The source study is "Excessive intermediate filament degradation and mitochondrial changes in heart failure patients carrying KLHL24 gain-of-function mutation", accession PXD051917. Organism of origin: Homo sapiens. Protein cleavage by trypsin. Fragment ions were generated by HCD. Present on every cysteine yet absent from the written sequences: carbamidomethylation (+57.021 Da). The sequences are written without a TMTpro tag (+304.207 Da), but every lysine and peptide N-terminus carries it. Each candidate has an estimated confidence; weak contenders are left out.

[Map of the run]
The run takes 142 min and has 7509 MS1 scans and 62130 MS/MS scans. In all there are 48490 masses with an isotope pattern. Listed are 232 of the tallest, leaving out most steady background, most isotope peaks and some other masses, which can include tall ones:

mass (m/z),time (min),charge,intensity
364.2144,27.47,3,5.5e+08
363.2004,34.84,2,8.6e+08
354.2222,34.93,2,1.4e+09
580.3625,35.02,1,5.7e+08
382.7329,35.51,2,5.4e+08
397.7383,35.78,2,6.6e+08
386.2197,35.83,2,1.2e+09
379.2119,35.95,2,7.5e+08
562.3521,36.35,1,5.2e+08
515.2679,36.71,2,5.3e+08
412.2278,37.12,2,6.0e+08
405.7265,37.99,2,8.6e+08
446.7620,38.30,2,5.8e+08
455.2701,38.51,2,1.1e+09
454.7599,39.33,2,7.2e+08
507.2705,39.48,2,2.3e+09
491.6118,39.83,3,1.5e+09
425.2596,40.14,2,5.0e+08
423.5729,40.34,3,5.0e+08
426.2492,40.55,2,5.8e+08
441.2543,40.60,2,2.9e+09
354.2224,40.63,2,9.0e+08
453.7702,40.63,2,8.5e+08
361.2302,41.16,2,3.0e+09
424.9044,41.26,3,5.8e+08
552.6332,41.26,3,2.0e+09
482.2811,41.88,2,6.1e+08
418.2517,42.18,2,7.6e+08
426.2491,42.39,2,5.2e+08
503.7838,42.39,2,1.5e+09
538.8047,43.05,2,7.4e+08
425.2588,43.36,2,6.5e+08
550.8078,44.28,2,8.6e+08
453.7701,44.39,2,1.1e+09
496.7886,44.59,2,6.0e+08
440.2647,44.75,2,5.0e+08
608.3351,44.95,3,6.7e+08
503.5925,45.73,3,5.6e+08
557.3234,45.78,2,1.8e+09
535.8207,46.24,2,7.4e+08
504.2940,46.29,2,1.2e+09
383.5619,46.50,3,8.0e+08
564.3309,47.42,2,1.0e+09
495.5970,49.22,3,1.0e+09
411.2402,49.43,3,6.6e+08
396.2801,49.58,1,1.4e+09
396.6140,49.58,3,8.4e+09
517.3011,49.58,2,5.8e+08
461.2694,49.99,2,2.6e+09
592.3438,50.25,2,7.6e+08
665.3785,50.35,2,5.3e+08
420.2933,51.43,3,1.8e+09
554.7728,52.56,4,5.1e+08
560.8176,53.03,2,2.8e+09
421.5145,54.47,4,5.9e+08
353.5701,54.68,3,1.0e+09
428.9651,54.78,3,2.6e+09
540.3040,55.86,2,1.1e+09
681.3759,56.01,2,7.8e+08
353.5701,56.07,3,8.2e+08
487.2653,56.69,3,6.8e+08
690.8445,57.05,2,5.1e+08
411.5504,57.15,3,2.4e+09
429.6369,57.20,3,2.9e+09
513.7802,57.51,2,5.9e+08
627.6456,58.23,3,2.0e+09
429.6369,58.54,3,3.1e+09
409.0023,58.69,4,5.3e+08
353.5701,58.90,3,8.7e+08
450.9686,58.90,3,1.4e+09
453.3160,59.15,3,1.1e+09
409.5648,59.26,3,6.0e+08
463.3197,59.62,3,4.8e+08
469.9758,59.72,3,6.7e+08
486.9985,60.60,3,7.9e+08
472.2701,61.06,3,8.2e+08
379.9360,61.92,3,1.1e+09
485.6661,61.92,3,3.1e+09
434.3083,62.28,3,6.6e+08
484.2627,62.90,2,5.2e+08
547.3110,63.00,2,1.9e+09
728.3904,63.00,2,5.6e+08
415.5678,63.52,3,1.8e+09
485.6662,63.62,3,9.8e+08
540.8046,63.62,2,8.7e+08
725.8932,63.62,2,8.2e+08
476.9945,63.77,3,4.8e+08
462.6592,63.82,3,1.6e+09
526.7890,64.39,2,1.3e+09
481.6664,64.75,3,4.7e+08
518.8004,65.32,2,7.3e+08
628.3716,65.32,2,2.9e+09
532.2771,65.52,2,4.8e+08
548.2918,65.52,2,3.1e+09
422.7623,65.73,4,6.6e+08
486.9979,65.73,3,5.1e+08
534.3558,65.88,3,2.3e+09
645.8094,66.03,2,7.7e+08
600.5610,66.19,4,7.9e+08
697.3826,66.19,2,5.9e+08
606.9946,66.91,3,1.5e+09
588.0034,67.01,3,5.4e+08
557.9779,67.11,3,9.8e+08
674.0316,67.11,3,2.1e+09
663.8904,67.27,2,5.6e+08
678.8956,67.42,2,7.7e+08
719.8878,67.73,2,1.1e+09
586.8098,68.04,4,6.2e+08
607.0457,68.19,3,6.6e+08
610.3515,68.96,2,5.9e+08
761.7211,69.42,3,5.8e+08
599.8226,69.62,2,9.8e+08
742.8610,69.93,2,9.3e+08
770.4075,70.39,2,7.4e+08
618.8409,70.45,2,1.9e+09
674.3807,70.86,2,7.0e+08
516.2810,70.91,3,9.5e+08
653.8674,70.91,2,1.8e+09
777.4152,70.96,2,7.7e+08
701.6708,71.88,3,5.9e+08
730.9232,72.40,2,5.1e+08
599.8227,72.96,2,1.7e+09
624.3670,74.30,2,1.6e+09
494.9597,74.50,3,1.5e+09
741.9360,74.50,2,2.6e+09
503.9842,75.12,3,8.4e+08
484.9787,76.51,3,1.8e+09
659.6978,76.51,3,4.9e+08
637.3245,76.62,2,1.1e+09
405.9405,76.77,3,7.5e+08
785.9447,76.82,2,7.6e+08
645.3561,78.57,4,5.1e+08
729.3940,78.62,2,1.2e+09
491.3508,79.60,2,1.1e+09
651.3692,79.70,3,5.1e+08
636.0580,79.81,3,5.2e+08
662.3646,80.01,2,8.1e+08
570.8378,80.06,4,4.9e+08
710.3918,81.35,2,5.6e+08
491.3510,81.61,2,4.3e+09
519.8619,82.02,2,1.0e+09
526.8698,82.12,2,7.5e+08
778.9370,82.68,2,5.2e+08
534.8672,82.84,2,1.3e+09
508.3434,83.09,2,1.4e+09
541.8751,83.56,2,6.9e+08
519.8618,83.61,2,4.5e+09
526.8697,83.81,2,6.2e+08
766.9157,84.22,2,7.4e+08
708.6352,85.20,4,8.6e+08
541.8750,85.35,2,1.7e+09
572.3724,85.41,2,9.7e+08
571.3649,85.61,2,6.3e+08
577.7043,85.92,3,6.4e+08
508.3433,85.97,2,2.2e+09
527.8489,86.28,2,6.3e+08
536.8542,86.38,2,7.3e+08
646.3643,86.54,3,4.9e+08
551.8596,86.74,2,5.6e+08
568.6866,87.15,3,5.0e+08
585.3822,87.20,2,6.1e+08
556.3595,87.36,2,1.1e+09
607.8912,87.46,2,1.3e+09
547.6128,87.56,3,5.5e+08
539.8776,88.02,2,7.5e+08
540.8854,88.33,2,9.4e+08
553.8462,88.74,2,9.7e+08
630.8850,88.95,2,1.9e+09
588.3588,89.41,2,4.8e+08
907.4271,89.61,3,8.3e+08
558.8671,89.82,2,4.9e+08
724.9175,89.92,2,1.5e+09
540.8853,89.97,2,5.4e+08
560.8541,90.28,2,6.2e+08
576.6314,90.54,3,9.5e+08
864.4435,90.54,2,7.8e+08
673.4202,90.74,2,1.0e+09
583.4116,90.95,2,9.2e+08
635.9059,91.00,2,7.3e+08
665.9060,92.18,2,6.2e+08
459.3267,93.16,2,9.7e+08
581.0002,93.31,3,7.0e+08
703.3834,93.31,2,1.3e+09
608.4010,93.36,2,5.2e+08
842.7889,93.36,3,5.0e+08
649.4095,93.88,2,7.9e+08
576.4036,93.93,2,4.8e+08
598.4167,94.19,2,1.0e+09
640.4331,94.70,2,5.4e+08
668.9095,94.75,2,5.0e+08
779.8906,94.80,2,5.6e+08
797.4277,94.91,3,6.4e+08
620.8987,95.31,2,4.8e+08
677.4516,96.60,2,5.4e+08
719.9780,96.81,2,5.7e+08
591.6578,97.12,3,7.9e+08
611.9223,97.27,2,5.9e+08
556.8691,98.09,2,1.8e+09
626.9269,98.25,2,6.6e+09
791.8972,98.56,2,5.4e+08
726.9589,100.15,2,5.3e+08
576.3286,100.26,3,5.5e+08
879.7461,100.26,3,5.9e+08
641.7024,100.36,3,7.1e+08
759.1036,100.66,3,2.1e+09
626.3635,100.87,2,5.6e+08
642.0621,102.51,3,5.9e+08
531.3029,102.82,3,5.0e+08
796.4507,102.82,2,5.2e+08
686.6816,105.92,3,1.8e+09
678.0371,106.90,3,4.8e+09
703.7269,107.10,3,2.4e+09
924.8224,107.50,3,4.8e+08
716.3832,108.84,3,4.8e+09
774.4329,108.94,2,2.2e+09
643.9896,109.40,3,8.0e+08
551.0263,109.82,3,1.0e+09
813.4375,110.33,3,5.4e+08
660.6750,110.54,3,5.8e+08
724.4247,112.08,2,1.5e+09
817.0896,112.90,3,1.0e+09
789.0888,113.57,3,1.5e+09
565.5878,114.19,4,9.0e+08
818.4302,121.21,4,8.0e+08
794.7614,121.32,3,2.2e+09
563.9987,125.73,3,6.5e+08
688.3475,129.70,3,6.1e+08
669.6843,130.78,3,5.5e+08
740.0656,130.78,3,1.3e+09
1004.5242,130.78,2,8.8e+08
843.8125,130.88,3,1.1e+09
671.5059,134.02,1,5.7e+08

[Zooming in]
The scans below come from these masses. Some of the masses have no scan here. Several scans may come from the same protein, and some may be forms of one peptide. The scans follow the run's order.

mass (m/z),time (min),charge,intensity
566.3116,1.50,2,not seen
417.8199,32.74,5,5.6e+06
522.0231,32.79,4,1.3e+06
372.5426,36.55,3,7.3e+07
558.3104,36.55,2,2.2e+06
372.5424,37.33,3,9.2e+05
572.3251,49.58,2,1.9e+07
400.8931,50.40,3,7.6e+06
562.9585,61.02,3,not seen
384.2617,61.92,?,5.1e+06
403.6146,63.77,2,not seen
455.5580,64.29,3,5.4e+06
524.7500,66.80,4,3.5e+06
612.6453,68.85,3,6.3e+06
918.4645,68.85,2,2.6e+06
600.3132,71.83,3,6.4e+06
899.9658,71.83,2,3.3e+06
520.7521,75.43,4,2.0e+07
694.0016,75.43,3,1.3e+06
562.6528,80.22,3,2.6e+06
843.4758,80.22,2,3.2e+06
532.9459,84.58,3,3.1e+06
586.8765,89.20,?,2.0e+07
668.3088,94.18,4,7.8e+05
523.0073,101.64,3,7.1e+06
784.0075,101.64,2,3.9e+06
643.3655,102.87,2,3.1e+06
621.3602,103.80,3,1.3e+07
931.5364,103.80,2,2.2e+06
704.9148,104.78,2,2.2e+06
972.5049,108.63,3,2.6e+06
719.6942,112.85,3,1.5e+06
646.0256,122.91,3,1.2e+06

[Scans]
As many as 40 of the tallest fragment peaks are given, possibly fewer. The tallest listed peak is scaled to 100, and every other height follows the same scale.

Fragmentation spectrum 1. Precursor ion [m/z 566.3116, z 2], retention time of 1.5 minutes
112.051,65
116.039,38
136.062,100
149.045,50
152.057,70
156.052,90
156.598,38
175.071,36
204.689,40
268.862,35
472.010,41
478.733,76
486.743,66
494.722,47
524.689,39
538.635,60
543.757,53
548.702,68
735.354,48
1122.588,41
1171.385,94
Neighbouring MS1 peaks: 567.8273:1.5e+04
Assignments: no ion series assigned
Likeliest peptide: no reliable match

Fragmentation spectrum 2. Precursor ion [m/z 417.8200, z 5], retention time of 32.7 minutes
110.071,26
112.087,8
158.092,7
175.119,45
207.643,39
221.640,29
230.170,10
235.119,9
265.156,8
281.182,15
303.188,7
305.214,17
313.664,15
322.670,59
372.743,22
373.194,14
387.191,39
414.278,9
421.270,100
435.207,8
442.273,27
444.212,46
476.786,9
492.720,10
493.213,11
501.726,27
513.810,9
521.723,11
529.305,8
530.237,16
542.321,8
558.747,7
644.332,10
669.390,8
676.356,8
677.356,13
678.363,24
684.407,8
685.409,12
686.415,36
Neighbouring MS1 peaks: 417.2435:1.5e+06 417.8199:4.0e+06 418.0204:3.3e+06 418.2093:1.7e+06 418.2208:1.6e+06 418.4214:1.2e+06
Assignments:
- 421.270: y(4)^2
- 322.670: b(3)^2
- 444.212: b(5)^2
- 175.119: y(1)
- 387.191: b(4)^2
- 221.640: b(1)^2
- 442.273: b(1)
- 501.726: b(6)^2
- 110.071: immonium H
- 372.743: y(3)^2
- 305.214: whole tag
- 530.237: b(7)^2
- 313.664: b(3)-H2O^2
- 281.182: y(4)^3
- 521.723: b(7)-NH3^2
- 493.213: b(6)-NH3^2
- 492.720: b(6)-H2O^2
- 644.332: b(3)
- 513.810: y(6)^2
- 414.278: a(1)
- 476.786: y(5)-NH3^2
- 235.119: internal PH
- 542.321: y(7)^2
- 435.207: b(5)-H2O^2
- 529.305: b(2)
- 112.087: immonium R-NH3
- 265.156: b(2)^2
- 158.092: y(1)-NH3
- 558.747: b(8)^2
Likeliest peptide: HSDENDGGQPHKR
Assignment confidence: 0.99

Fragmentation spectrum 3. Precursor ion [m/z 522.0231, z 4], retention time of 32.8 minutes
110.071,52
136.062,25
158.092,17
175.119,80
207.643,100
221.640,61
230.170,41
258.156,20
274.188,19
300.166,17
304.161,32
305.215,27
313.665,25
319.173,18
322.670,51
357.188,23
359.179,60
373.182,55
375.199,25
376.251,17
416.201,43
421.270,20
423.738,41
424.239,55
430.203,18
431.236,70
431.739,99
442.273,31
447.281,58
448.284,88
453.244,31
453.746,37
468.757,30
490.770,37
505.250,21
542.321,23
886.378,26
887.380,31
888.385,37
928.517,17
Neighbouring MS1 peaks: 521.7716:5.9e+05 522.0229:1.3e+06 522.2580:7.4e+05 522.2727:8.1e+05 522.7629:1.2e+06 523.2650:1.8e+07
Same neutral mass as scan 2, at another charge and at about the same time. Shared peaks include scan 2's b(1), b(1)^2, b(3)^2, y(1), y(4)^2 and y(7)^2.
Assignments:
- 175.119: y(1)
- 221.640: b(1)^2
- 110.071: immonium H
- 322.670: b(3)^2
- 442.273: b(1)
- 305.215: whole tag
- 313.665: b(3)-H2O^2
- 542.321: y(7)^2
- 421.270: y(4)^2
- 158.092: y(1)-NH3
Likeliest peptide: HSDENDGGQPHKR
Assignment confidence: 0.90

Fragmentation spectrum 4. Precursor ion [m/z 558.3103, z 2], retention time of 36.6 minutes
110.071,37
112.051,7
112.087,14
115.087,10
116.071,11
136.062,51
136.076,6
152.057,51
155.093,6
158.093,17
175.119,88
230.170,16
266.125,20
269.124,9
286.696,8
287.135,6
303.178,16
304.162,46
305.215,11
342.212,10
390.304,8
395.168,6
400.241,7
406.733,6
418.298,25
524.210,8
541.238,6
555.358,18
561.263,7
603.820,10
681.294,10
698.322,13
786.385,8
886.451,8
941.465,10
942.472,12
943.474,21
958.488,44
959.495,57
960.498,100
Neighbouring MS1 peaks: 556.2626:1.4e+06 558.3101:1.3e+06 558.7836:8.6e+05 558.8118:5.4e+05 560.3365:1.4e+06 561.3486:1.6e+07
Assignments:
- 175.119: y(1)
- 304.162: y(2)
- 110.071: immonium H
- 418.298: b(1)
- 555.358: b(2)
- 158.093: y(1)-NH3
- 112.087: immonium R-NH3
- 698.322: y(6)
- 305.215: whole tag
- 681.294: y(6)-NH3
- 390.304: a(1)
- 561.263: y(5)
- 287.135: y(2)-NH3
- 406.733: b(5)^2
- 395.168: internal HADA
Likeliest peptide: IHADAER
Assignment confidence: 0.85

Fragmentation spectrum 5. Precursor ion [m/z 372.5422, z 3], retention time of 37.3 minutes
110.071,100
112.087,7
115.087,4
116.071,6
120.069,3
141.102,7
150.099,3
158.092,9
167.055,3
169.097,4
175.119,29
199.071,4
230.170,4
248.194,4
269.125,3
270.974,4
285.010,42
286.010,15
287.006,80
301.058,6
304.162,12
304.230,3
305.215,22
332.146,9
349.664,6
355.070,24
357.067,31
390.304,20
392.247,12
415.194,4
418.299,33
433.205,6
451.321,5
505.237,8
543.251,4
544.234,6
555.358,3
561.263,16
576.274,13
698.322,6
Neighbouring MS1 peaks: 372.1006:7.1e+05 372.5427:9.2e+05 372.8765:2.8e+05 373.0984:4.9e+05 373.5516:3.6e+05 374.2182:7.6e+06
Same neutral mass as scan 4, at another charge. Shared peaks include scan 4's b(1), b(2), y(1), y(2), y(5) and y(6).
Assignments:
- 110.071: immonium H
- 418.299: b(1)
- 175.119: y(1)
- 305.215: whole tag
- 390.304: a(1)
- 561.263: y(5)
- 304.162: y(2)
- 158.092: y(1)-NH3
- 112.087: immonium R-NH3
- 544.234: y(5)-NH3
- 698.322: y(6)
- 349.664: y(6)^2
- 543.251: y(5)-H2O
- 555.358: b(2)
Likeliest peptide: IHADAER
Assignment confidence: 0.90

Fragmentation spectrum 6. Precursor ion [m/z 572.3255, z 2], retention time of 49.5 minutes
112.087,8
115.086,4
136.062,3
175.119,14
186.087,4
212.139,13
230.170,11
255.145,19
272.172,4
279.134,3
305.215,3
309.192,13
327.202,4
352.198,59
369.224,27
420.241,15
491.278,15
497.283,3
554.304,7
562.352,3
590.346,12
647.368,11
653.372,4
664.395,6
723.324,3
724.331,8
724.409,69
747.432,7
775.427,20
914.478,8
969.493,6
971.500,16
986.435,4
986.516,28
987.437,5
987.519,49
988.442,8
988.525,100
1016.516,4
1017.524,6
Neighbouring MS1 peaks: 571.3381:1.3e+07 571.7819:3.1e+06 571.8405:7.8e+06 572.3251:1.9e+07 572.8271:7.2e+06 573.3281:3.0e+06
Assignments:
- 724.409: y(7)
- 352.198: y(3)-NH3
- 369.224: y(3)
- 775.427: b(5)
- 255.145: y(2)-NH3
- 420.241: b(1)
- 491.278: b(2)
- 175.119: y(1)
- 590.346: b(3)
- 647.368: b(4)
- 112.087: immonium R-NH3
- 747.432: a(5)
- 554.304: y(5)
- 186.087: internal GQ
- 653.372: y(6)
- 272.172: y(2)
- 562.352: a(3)
- 497.283: y(4)
- 305.215: whole tag
Likeliest peptide: DAVGQPPR
Assignment confidence: 0.99

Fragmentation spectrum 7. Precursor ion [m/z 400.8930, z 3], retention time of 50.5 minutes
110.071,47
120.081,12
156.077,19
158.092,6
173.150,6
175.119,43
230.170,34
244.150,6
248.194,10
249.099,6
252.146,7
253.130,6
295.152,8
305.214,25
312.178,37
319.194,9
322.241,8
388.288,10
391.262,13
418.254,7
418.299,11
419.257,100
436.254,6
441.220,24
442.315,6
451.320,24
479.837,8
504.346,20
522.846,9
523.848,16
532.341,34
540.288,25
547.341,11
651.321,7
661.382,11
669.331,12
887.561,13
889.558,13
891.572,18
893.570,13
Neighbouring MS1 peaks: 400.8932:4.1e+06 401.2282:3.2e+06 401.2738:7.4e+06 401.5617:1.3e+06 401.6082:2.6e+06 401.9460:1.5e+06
Assignments:
- 419.257: b(1)
- 110.071: immonium H
- 175.119: y(1)
- 312.178: y(2)
- 532.341: b(2)
- 305.214: whole tag
- 540.288: y(4)
- 441.220: y(3)
- 504.346: a(2)
- 391.262: a(1)
- 669.331: y(5)
- 661.382: b(3)
- 295.152: y(2)-NH3
- 651.321: y(5)-H2O
- 158.092: y(1)-NH3
Likeliest peptide: NLEVEHR
Assignment confidence: 0.99

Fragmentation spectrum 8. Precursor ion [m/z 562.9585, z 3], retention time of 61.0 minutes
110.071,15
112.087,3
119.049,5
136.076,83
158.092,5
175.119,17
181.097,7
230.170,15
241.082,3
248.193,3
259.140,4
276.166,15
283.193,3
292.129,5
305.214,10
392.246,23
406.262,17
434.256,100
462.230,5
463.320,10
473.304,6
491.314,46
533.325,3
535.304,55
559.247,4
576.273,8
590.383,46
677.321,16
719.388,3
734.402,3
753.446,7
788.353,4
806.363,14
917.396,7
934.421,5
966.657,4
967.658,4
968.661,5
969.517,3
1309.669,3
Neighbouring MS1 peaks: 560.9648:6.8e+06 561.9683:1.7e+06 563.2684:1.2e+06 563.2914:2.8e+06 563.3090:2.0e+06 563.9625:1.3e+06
Assignments:
- 136.076: immonium Y
- 590.383: b(3)
- 491.314: b(2)
- 392.246: b(1)
- 175.119: y(1)
- 677.321: y(6)
- 276.166: y(2)
- 806.363: y(7)
- 463.320: a(2)
- 305.214: whole tag
- 576.273: y(5)
- 917.396: y(8)-NH3
- 753.446: b(4)
- 473.304: b(2)-H2O
- 462.230: y(4)
- 158.092: y(1)-NH3
- 292.129: internal YQ
- 934.421: y(8)
- 788.353: y(7)-H2O
- 559.247: y(5)-NH3
- 259.140: y(2)-NH3
- 112.087: immonium R-NH3
Likeliest peptide: SVVYQETNGETR
Assignment confidence: 0.99

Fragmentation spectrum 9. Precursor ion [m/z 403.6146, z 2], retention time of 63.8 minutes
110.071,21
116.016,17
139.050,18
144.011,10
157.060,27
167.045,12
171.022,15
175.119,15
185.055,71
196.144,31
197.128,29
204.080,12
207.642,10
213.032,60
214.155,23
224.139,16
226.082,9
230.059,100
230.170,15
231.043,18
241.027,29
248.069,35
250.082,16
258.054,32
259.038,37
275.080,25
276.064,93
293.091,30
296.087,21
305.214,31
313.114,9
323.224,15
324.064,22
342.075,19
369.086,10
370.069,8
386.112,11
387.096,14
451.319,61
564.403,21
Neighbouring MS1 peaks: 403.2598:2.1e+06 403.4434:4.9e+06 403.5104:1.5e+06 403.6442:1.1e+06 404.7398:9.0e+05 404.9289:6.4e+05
Assignments: no ion series assigned
Likeliest peptide: not identified

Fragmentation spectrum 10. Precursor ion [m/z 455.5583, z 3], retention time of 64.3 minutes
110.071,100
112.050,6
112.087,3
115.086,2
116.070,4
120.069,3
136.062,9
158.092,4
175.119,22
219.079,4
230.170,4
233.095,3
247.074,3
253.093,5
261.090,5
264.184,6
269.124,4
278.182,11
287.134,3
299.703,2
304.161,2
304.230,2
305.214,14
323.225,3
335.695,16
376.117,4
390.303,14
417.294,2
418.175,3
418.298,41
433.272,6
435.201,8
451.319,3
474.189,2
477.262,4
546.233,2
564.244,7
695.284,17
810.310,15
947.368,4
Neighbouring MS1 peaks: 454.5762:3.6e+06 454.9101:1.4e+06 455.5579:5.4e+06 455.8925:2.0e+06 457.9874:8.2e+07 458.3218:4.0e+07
Assignments:
- 110.071: immonium H
- 418.298: b(1)
- 175.119: y(1)
- 695.284: y(5)
- 335.695: b(3)^2
- 810.310: y(6)
- 305.214: whole tag
- 390.303: a(1)
- 278.182: b(2)^2
- 435.201: y(3)
- 564.244: y(4)
- 253.093: internal HD
- 261.090: internal ME
- 158.092: y(1)-NH3
- 219.079: internal DM-CO
- 947.368: y(7)
- 376.117: internal DME
- 112.087: immonium R-NH3
- 287.134: y(2)-NH3
- 233.095: internal ME-CO
- 418.175: y(3)-NH3
- 247.074: internal DM
- 474.189: y(7)^2
- 546.233: y(4)-H2O
- 304.161: y(2)
Likeliest peptide: LHDMEMER
Assignment confidence: 0.99

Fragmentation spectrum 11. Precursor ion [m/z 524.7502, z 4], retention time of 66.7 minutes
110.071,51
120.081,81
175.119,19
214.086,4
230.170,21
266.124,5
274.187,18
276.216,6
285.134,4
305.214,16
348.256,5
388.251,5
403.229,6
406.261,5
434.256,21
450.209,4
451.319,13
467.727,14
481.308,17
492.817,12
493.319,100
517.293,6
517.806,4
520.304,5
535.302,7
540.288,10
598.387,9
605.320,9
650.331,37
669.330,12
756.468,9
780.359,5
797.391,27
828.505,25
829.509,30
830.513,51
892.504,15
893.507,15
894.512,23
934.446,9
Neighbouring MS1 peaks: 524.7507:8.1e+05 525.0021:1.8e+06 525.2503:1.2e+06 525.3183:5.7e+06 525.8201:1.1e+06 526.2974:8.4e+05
Assignments:
- 120.081: immonium F
- 110.071: immonium H
- 650.331: b(3)
- 797.391: b(4)
- 434.256: b(1)
- 175.119: y(1)
- 274.187: y(2)
- 305.214: whole tag
- 467.727: y(7)^2
- 669.330: y(5)
- 540.288: y(4)
- 934.446: y(7)
- 535.302: b(2)
- 403.229: y(3)
- 517.293: b(2)-H2O
- 406.261: a(1)
- 266.124: internal HQ
- 780.359: y(6)-NH3
- 285.134: internal FH
Likeliest peptide: ETDFM(+15.99)AFHQEHEVR
Assignment confidence: 0.99

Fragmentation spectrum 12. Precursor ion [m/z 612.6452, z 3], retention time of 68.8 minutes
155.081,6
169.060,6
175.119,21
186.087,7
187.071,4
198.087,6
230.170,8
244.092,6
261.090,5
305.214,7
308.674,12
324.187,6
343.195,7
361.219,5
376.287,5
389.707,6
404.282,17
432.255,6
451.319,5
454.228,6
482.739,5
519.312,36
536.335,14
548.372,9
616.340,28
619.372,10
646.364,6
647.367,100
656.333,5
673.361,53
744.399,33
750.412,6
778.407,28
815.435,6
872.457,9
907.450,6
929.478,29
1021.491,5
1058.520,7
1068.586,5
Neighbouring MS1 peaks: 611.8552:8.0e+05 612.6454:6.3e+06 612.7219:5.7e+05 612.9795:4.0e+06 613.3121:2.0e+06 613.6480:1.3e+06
Assignments:
- 647.367: b(3)
- 673.361: y(7)
- 519.312: b(2)
- 744.399: y(8)
- 929.478: y(11)
- 616.340: y(6)
- 778.407: b(4)
- 175.119: y(1)
- 404.282: b(1)
- 308.674: y(6)^2
- 619.372: a(3)
- 872.457: y(10)
- 1058.520: y(12)
- 186.087: internal GGA
- 305.214: whole tag
- 907.450: b(5)
- 750.412: a(4)
- 169.060: internal EG-H2O
- 815.435: y(9)
- 432.255: y(4)
- 244.092: internal DQ
- 155.081: internal GP
- 261.090: internal ME
- 361.219: y(3)
- 1021.491: b(7)
- 376.287: a(1)
- 656.333: y(7)-NH3
- 187.071: internal EG
Likeliest peptide: VDQMEGGAAGPSASVR
Assignment confidence: 0.99

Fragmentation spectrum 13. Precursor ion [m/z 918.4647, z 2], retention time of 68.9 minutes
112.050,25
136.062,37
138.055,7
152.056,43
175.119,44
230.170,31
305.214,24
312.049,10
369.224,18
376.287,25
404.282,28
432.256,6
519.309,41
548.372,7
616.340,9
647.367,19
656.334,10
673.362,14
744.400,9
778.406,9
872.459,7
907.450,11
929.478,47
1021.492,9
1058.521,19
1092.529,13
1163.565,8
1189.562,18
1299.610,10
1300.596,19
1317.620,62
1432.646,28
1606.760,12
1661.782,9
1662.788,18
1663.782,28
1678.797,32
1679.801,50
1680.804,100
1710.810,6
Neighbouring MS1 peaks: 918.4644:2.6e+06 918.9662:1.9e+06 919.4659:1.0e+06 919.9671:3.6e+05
The same neutral mass as scan 12, at another charge and at about the same time. The peaks in common include scan 12's y(1), y(4), y(6), y(7), y(8), y(10), y(11) and y(12).
Assignments:
- 929.478: y(11)
- 175.119: y(1)
- 519.309: b(2)
- 404.282: b(1)
- 1432.646: y(15)
- 376.287: a(1)
- 305.214: whole tag
- 1058.521: y(12)
- 647.367: b(3)
- 1189.562: y(13)
- 673.362: y(7)
- 1092.529: b(8)
- 907.450: b(5)
- 656.334: y(7)-NH3
- 778.406: b(4)
- 616.340: y(6)
- 1021.492: b(7)
- 744.400: y(8)
- 1163.565: b(9)
- 872.459: y(10)
- 432.256: y(4)
Likeliest peptide: VDQMEGGAAGPSASVR
Assignment confidence: 0.99

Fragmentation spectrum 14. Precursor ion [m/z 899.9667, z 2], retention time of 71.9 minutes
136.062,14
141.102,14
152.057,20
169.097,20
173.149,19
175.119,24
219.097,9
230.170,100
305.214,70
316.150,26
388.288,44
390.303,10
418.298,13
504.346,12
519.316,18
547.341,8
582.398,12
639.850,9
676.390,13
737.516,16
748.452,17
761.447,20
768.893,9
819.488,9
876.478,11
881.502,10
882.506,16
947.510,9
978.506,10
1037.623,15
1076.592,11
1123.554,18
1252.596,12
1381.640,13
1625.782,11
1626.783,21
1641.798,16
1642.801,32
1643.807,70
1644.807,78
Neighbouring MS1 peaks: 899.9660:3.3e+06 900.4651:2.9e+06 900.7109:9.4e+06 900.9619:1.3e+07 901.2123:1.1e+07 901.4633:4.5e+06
Assignments:
- 305.214: whole tag
- 175.119: y(1)
- 1123.554: y(9)
- 1381.640: y(11)
- 676.390: b(3)
- 418.298: b(1)
- 1252.596: y(10)
- 978.506: b(6)
- 390.303: a(1)
- 547.341: b(2)
Likeliest peptide: LEESTNYNQQLR
Assignment confidence: 0.90

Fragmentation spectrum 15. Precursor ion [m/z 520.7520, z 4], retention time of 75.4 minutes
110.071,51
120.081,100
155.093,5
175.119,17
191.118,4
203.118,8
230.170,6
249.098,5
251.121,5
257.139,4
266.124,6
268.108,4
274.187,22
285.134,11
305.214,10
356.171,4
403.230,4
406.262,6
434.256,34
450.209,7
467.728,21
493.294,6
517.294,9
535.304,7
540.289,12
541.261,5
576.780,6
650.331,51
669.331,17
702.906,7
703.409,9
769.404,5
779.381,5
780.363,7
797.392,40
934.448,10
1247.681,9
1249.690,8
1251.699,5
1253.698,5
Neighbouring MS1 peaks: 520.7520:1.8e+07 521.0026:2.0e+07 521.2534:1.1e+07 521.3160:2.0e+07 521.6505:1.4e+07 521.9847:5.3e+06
Compared with scan 11, this peptide measures about 15.99 Da lighter. Shared peaks include scan 11's b(4), y(1), y(2), y(3), y(4), y(5), y(7) and y(7)^2.
Assignments:
- 120.081: immonium F
- 650.331: b(3)
- 110.071: immonium H
- 797.392: b(4)
- 434.256: b(1)
- 274.187: y(2)
- 467.728: y(7)^2
- 669.331: y(5)
- 175.119: y(1)
- 540.289: y(4)
- 285.134: internal FH
- 934.448: y(7)
- 305.214: whole tag
- 517.294: b(2)-H2O
- 535.304: b(2)
- 780.363: y(6)-NH3
- 406.262: a(1)
- 266.124: internal HQ
- 576.780: y(9)^2
- 541.261: y(8)^2
- 769.404: a(4)
- 257.139: internal FH-CO
- 403.230: y(3)
- 356.171: internal AFH
Likeliest peptide: ETDFMAFHQEHEVR
Assignment confidence: 0.99

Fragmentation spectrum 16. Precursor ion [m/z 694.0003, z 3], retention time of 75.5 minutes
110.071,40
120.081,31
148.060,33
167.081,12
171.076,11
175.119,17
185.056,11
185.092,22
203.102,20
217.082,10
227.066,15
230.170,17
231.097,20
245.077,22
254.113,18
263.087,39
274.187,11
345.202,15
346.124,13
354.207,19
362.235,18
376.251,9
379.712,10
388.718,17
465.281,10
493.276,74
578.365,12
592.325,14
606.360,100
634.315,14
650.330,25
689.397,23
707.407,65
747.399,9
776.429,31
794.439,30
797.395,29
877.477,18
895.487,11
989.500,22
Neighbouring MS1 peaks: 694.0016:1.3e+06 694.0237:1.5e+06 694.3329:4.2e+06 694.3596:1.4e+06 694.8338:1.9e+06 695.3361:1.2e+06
Same neutral mass as scan 15, in a different charge state and at about the same time. Shared peaks include that scan's b(3), b(4), y(1) and y(2).
Assignments:
- 110.071: immonium H
- 120.081: immonium F
- 797.395: b(4)
- 650.330: b(3)
- 175.119: y(1)
- 274.187: y(2)
Likeliest peptide: ETDFMAFHQEHEVR
Assignment confidence: 0.90
Further peaks fit a co-eluting peptide: ASEGQGSGLGGQLSEVSGR, 3+, precursor 694.02. Ions: b(3) 592.325, y(6) 634.315, y(7) 747.399, y(10) 989.500

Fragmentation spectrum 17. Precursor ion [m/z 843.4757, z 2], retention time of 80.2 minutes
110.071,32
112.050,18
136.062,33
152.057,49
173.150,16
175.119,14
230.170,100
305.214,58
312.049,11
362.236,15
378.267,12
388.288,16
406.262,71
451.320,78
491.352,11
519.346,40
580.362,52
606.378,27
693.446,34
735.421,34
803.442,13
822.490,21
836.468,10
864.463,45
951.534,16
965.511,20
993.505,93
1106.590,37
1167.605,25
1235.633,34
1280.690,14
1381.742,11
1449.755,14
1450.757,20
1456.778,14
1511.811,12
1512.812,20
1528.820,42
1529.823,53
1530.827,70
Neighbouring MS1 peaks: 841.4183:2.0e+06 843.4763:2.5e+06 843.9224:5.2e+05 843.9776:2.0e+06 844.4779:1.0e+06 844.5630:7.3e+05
Assignments:
- 993.505: b(6)
- 451.320: y(1)
- 406.262: b(1)
- 305.214: whole tag
- 580.362: y(2)
- 864.463: b(5)
- 519.346: b(2)
- 1106.590: b(7)
- 693.446: y(3)
- 1235.633: b(8)
- 735.421: b(4)
- 606.378: b(3)
- 1167.605: y(7)
- 822.490: y(4)
- 965.511: a(6)
- 951.534: y(5)
- 1280.690: y(8)
- 378.267: a(1)
- 491.352: a(2)
- 836.468: a(5)
Likeliest peptide: TLSEEEIEK
Assignment confidence: 0.99

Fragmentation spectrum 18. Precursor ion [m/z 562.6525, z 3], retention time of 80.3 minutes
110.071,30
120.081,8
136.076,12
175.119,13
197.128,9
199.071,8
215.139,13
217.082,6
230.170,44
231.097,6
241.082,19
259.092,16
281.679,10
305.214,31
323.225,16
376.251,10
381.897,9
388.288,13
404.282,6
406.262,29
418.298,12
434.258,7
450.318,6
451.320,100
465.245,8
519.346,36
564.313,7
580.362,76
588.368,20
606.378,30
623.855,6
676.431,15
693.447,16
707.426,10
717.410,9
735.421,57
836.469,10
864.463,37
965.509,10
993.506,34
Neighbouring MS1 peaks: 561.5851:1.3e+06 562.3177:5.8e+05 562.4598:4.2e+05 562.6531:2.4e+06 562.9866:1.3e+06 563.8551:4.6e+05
Same neutral mass as scan 17, in a different charge state and at about the same time. The peaks in common include that scan's b(2), b(3), b(4), b(5), b(6), y(1), y(2) and y(3).
Assignments:
- 451.320: y(1)
- 580.362: y(2)
- 735.421: b(4)
- 864.463: b(5)
- 519.346: b(2)
- 993.506: b(6)
- 305.214: whole tag
- 606.378: b(3)
- 406.262: b(1)
- 588.368: b(3)-H2O
- 241.082: internal EE-H2O
- 259.092: internal EE
- 693.447: y(3)
- 281.679: y(2)-H2O^2
- 965.509: a(6)
- 836.469: a(5)
- 707.426: a(4)
- 717.410: b(4)-H2O
- 199.071: internal SE-H2O
- 231.097: internal EE-CO
- 217.082: internal SE
Likeliest peptide: TLSEEEIEK
Assignment confidence: 0.99

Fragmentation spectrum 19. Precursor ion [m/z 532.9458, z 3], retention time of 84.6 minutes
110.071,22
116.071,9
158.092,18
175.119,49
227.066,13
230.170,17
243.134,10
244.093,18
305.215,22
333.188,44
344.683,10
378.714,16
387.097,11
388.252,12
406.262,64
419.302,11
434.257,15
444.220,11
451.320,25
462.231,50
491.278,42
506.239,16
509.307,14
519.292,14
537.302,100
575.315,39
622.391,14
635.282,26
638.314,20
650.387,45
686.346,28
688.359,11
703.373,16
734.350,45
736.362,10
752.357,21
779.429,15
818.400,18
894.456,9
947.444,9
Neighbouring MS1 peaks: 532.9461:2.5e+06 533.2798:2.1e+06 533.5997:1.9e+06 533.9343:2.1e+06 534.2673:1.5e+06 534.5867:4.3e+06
Assignments:
- 537.302: b(2)
- 406.262: b(1)
- 462.231: y(4)
- 175.119: y(1)
- 650.387: b(3)
- 333.188: y(3)
- 575.315: y(5)
- 686.346: y(6)-NH3
- 305.215: whole tag
- 158.092: y(1)-NH3
- 818.400: y(7)
- 244.093: internal DQ
- 703.373: y(6)
- 779.429: b(4)
- 622.391: a(3)
- 509.307: a(2)
- 519.292: b(2)-H2O
- 444.220: y(4)-H2O
- 243.134: internal LE
- 894.456: b(5)
- 947.444: y(8)
Likeliest peptide: TMLEDQLEGTR
Assignment confidence: 0.99
Further peaks fit a co-eluting peptide: EGM(+15.99)NIVEAMER, 3+, precursor 533.60. Ions: b(2) 491.278, y(4) 506.239, y(5) 635.282, b(3) 638.314, y(6) 734.350, b(4) 752.357

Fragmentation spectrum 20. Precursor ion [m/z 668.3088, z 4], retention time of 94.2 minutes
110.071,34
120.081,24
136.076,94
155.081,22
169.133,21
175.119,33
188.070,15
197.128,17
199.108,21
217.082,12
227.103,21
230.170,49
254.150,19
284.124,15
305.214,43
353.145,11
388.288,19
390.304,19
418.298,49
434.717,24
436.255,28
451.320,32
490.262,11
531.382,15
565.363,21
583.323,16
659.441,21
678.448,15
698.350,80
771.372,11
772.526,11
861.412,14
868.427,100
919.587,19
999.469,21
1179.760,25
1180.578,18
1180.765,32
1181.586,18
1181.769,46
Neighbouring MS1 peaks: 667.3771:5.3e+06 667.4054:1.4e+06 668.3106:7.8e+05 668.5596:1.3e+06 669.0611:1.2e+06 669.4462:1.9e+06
Assignments:
- 868.427: y(8)
- 136.076: immonium Y
- 698.350: b(3)
- 305.214: whole tag
- 110.071: immonium H
- 175.119: y(1)
- 436.255: b(1)
- 120.081: immonium F
- 434.717: y(8)^2
- 155.081: internal GP
- 169.133: internal PV-CO
- 999.469: y(9)
- 199.108: internal PE-CO
- 227.103: internal PE
- 254.150: internal GPV
- 197.128: internal PV
- 583.323: b(2)
- 284.124: internal PEG
- 861.412: b(4)
- 217.082: internal TD
- 771.372: y(7)
- 490.262: y(4)
Likeliest peptide: MFDYTDDPEGPVMPGSHSVER
Assignment confidence: 0.90

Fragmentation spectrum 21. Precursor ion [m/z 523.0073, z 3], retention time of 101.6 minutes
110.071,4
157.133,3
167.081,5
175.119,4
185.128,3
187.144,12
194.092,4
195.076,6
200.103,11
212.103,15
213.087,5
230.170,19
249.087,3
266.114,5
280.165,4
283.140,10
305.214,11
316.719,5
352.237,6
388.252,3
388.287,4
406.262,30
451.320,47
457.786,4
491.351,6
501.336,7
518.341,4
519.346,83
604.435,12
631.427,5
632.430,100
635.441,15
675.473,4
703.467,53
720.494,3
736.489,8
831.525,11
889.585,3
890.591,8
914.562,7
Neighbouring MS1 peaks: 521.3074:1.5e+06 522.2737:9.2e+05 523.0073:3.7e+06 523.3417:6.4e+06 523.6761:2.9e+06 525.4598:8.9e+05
Assignments:
- 632.430: b(3)
- 519.346: b(2)
- 703.467: b(4)
- 451.320: y(1)
- 406.262: b(1)
- 635.441: y(3)
- 604.435: a(3)
- 200.103: internal AQ
- 831.525: b(5)
- 305.214: whole tag
- 736.489: y(4)
- 914.562: b(6)-H2O
- 501.336: b(2)-H2O
- 491.351: a(2)
- 675.473: a(4)
- 157.133: internal LA-CO
- 185.128: internal LA
Likeliest peptide: TLLAQTLAK
Assignment confidence: 0.99

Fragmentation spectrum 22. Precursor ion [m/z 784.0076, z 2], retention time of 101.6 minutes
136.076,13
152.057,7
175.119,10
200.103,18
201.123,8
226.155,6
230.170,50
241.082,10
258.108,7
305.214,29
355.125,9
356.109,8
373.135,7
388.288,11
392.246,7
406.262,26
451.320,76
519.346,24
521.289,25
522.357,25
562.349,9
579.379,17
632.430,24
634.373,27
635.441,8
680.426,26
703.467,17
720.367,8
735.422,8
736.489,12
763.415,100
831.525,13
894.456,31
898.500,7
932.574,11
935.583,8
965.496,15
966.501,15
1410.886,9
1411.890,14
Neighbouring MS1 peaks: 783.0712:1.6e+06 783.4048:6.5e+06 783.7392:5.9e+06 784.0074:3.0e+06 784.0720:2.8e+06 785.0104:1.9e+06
Same neutral mass as scan 21, at another charge and at about the same time. Shared peaks include scan 21's b(1), b(2), b(3), b(4), b(5), y(1), y(3) and y(4).
Assignments:
- 451.320: y(1)
- 305.214: whole tag
- 406.262: b(1)
- 522.357: y(2)
- 519.346: b(2)
- 632.430: b(3)
- 703.467: b(4)
- 831.525: b(5)
- 736.489: y(4)
- 932.574: b(6)
- 635.441: y(3)
- 935.583: y(6)
Likeliest peptide: TLLAQTLAK
Assignment confidence: 0.99

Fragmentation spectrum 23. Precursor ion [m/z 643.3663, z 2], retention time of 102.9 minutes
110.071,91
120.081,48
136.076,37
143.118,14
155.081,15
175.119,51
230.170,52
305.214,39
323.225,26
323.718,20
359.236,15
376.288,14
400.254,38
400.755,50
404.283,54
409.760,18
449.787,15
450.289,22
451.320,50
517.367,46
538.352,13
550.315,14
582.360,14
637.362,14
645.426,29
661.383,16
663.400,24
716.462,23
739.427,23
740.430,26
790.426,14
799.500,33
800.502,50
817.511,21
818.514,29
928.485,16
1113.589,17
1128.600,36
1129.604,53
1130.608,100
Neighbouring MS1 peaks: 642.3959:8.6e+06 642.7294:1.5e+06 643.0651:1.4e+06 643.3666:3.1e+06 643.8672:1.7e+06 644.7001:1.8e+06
Assignments:
- 175.119: y(1)
- 120.081: immonium F
- 305.214: whole tag
- 663.400: b(4)
- 550.315: b(3)
Likeliest peptide: SASLLFGMR
Assignment confidence: 0.90
Further peaks fit a co-eluting peptide: VLQATVVAVGSGSK, 3+, precursor 642.06. Ions: y(1) 451.320, b(2) 517.367, y(2) 538.352, b(3) 645.426, b(4) 716.462, y(5) 739.427, b(5) 817.511

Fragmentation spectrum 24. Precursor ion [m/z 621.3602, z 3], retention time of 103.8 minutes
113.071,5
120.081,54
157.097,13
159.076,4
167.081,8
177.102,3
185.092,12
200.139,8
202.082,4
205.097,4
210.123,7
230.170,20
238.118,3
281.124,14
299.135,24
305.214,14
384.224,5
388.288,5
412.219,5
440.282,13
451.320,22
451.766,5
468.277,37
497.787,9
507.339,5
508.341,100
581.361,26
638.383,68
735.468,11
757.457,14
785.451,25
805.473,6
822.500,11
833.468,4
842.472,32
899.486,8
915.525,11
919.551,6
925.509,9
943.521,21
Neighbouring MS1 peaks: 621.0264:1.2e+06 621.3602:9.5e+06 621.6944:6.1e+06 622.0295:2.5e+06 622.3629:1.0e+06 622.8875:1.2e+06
Assignments:
- 508.341: y(2)
- 638.383: b(3)
- 120.081: immonium F
- 468.277: b(1)
- 842.472: b(5)
- 581.361: b(2)
- 785.451: b(4)
- 299.135: internal PSN
- 451.320: y(1)
- 943.521: b(6)
- 281.124: internal PSN-H2O
- 757.457: a(4)
- 305.214: whole tag
- 440.282: a(1)
- 157.097: internal PS-CO
- 185.092: internal PS
- 915.525: a(6)
- 735.468: y(4)
- 822.500: y(5)
- 925.509: b(6)-H2O
- 167.081: internal PS-H2O
- 919.551: y(6)
- 805.473: y(5)-NH3
- 412.219: internal PSNL
- 451.766: y(6)-NH3^2
- 202.082: internal SN
- 159.076: internal GT
- 205.097: internal GF
- 177.102: internal GF-CO
Likeliest peptide: YLGFGTPSNLGK
Assignment confidence: 0.99

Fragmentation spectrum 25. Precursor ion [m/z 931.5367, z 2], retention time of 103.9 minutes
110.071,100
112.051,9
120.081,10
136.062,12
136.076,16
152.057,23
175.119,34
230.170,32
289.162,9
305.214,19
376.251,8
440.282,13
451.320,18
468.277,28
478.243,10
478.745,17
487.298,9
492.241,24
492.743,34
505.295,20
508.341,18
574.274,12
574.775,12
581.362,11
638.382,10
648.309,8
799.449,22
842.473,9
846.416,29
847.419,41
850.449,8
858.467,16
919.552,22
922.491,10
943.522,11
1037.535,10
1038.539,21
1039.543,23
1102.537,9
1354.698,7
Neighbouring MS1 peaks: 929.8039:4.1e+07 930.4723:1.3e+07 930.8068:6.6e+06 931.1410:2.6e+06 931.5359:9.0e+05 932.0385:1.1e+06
Same neutral mass as scan 24, at another charge and at about the same time. Shared peaks include scan 24's b(1), b(2), b(3), b(5), b(6), y(1), y(2) and y(6).
Assignments:
- 468.277: b(1)
- 919.552: y(6)
- 305.214: whole tag
- 451.320: y(1)
- 508.341: y(2)
- 136.076: immonium Y
- 440.282: a(1)
- 581.362: b(2)
- 943.522: b(6)
- 638.382: b(3)
- 120.081: immonium F
- 842.473: b(5)
Likeliest peptide: YLGFGTPSNLGK
Assignment confidence: 0.99

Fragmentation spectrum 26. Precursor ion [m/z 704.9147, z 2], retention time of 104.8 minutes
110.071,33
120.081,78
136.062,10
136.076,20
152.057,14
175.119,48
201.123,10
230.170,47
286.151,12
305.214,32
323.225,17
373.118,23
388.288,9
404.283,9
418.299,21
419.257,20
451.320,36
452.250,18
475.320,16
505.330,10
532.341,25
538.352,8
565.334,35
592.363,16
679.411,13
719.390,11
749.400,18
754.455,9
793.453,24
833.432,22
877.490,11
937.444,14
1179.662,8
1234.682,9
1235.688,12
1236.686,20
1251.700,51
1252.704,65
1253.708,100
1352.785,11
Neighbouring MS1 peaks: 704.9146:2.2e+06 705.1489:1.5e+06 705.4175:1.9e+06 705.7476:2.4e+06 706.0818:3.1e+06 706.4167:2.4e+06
Assignments:
- 120.081: immonium F
- 175.119: y(1)
- 305.214: whole tag
- 532.341: b(2)
- 793.453: b(4)
- 419.257: b(1)
- 679.411: b(3)
- 286.151: y(2)-NH3
- 877.490: y(7)
Likeliest peptide: NIFNISLQR
Assignment confidence: 0.99

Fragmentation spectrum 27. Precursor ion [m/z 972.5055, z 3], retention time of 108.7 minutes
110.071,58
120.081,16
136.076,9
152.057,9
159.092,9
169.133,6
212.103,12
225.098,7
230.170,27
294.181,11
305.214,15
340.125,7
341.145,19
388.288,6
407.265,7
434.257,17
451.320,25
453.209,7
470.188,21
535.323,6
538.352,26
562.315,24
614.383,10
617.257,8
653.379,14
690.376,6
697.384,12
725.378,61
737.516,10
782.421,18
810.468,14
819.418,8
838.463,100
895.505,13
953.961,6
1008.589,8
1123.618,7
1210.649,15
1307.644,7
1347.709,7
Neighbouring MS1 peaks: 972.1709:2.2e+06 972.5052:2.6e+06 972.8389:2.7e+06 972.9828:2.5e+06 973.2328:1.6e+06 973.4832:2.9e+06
Assignments:
- 838.463: b(4)
- 725.378: b(3)
- 110.071: immonium H
- 538.352: y(2)
- 451.320: y(1)
- 562.315: b(2)
- 470.188: internal PNEE
- 341.145: internal PNE
- 782.421: y(4)
- 434.257: b(1)
- 120.081: immonium F
- 1210.649: y(8)
- 305.214: whole tag
- 810.468: a(4)
- 653.379: y(3)
- 895.505: y(5)
- 697.384: a(3)
- 212.103: internal PN
- 136.076: immonium Y
- 1008.589: y(6)
- 617.257: internal PNEEF
- 1123.618: y(7)
- 340.125: internal HSD
- 453.209: internal LHSD
- 1347.709: y(9)
- 225.098: internal HS
- 1307.644: b(8)
- 953.961: b(13)^2
Likeliest peptide: EQYIPNEEFLHSDLLEDSK via the M+1 peak
Assignment confidence: 0.99

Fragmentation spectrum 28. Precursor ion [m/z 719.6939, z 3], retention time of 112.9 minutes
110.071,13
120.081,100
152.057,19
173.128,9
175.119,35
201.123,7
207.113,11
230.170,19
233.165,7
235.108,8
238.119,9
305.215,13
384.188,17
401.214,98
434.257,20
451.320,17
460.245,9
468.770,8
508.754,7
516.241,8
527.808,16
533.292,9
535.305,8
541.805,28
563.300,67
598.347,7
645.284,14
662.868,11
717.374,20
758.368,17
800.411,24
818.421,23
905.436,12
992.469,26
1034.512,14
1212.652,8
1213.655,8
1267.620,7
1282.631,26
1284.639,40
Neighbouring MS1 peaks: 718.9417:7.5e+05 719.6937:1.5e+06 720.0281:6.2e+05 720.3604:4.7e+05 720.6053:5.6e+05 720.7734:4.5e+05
Assignments:
- 120.081: immonium F
- 401.214: y(3)
- 563.300: b(2)
- 175.119: y(1)
- 992.469: y(8)
- 800.411: b(5)-H2O
- 818.421: b(5)
- 717.374: b(4)
- 434.257: b(1)
- 384.188: y(3)-NH3
- 758.368: y(6)
- 645.284: y(5)
- 1034.512: b(7)-H2O
- 305.215: whole tag
- 905.436: y(7)
- 207.113: internal FS-CO
- 173.128: internal SI-CO
- 535.305: a(2)
- 235.108: internal FS
- 516.241: y(4)
- 201.123: internal SI
Likeliest peptide: EEPGTFSISFIEDPER
Assignment confidence: 0.99

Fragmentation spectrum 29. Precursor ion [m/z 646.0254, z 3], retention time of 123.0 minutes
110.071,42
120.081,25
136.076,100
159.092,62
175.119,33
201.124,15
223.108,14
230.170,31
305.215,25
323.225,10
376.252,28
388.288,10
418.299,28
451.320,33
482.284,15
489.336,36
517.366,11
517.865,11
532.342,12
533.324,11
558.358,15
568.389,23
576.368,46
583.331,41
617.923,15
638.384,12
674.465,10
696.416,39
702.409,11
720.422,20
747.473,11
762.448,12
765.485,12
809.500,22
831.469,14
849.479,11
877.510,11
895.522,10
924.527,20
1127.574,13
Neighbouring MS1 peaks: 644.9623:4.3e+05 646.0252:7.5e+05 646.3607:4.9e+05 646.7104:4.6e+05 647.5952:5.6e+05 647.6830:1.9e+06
Assignments:
- 136.076: immonium Y
- 159.092: immonium W
- 576.368: b(3)
- 110.071: immonium H
- 583.331: y(5)
- 696.416: y(6)
- 489.336: b(2)
- 175.119: y(1)
- 376.252: b(1)
- 305.215: whole tag
- 809.500: y(7)
- 924.527: y(8)
- 482.284: y(4)
- 558.358: b(3)-H2O
- 201.124: internal LS
- 831.469: b(5)-H2O
- 1127.574: b(7)
- 762.448: b(4)
- 849.479: b(5)
Likeliest peptide: ALSWSYDILTGHIR
Assignment confidence: 0.99

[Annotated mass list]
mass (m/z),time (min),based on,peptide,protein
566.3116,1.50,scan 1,unknown,-
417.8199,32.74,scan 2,HSDENDGGQPHKR,NCBP1
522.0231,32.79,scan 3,HSDENDGGQPHKR,NCBP1
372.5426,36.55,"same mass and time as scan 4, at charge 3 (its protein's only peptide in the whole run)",IHADAER,DEAF1 (rests on one peptide)
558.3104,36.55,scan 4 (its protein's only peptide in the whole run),IHADAER,DEAF1 (rests on one peptide)
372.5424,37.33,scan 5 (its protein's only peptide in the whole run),IHADAER,DEAF1 (rests on one peptide)
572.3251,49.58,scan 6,DAVGQPPR,SUN1
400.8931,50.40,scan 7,NLEVEHR,CCDC88A
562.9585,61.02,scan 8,SVVYQETNGETR,PRPSAP1
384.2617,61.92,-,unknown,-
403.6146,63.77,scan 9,unknown,-
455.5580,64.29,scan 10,LHDMEMER,CCDC88A
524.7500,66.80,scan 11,ETDFM(+15.99)AFHQEHEVR,SUN1
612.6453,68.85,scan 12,VDQMEGGAAGPSASVR,SUN1
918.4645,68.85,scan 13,VDQMEGGAAGPSASVR,SUN1
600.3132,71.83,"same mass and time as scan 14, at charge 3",LEESTNYNQQLR,CCDC88A
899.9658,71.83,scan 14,LEESTNYNQQLR,CCDC88A
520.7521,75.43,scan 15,ETDFMAFHQEHEVR,SUN1
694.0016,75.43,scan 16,ETDFMAFHQEHEVR,SUN1
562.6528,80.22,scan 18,TLSEEEIEK,NAT1
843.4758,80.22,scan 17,TLSEEEIEK,NAT1
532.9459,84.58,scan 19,TMLEDQLEGTR,CCDC88A
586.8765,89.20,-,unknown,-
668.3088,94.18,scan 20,MFDYTDDPEGPVMPGSHSVER,NCBP1
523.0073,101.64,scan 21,TLLAQTLAK,CLPX
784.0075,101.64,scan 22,TLLAQTLAK,CLPX
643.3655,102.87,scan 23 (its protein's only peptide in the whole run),SASLLFGMR,APBB1 (rests on one peptide)
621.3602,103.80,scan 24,YLGFGTPSNLGK,CLPX
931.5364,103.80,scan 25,YLGFGTPSNLGK,CLPX
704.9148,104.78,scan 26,NIFNISLQR,NAT1
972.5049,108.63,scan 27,EQYIPNEEFLHSDLLEDSK via the M+1 peak,NAT1
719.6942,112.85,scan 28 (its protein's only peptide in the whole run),EEPGTFSISFIEDPER,PLEKHJ1 (rests on one peptide)
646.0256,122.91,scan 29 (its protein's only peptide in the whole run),ALSWSYDILTGHIR,FRMD3 (rests on one peptide)

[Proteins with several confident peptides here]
- Scans 2, 3 and 20: 2 peptides of Nuclear cap-binding protein subunit 1 (NCBP1, Q09161). These scans cover residues 6-18 and 291-311 of its 790 residues.
- Scans 6, 11, 12, 13, 15 and 16: 3 peptides of SUN domain-containing protein 1 (SUN1, O94901). These scans cover residues 397-434 of its 785 residues.
- Scans 7, 10, 14 and 19: 4 peptides of Girdin (CCDC88A, Q3V6T2). These scans cover residues 361-371, 391-398, 983-994 and 1190-1196 of its 1871 residues.
- Scans 17, 18, 26 and 27: 3 peptides of Arylamine N-acetyltransferase 1 (NAT1, P18440). These scans cover residues 167-185, 257-265 and 269-277 of its 290 residues.
- Scans 21, 22, 24 and 25: 2 peptides of ATP-dependent clpX-like chaperone, mitochondrial (CLPX, O76031). These scans cover residues 300-308 and 438-449 of its 633 residues.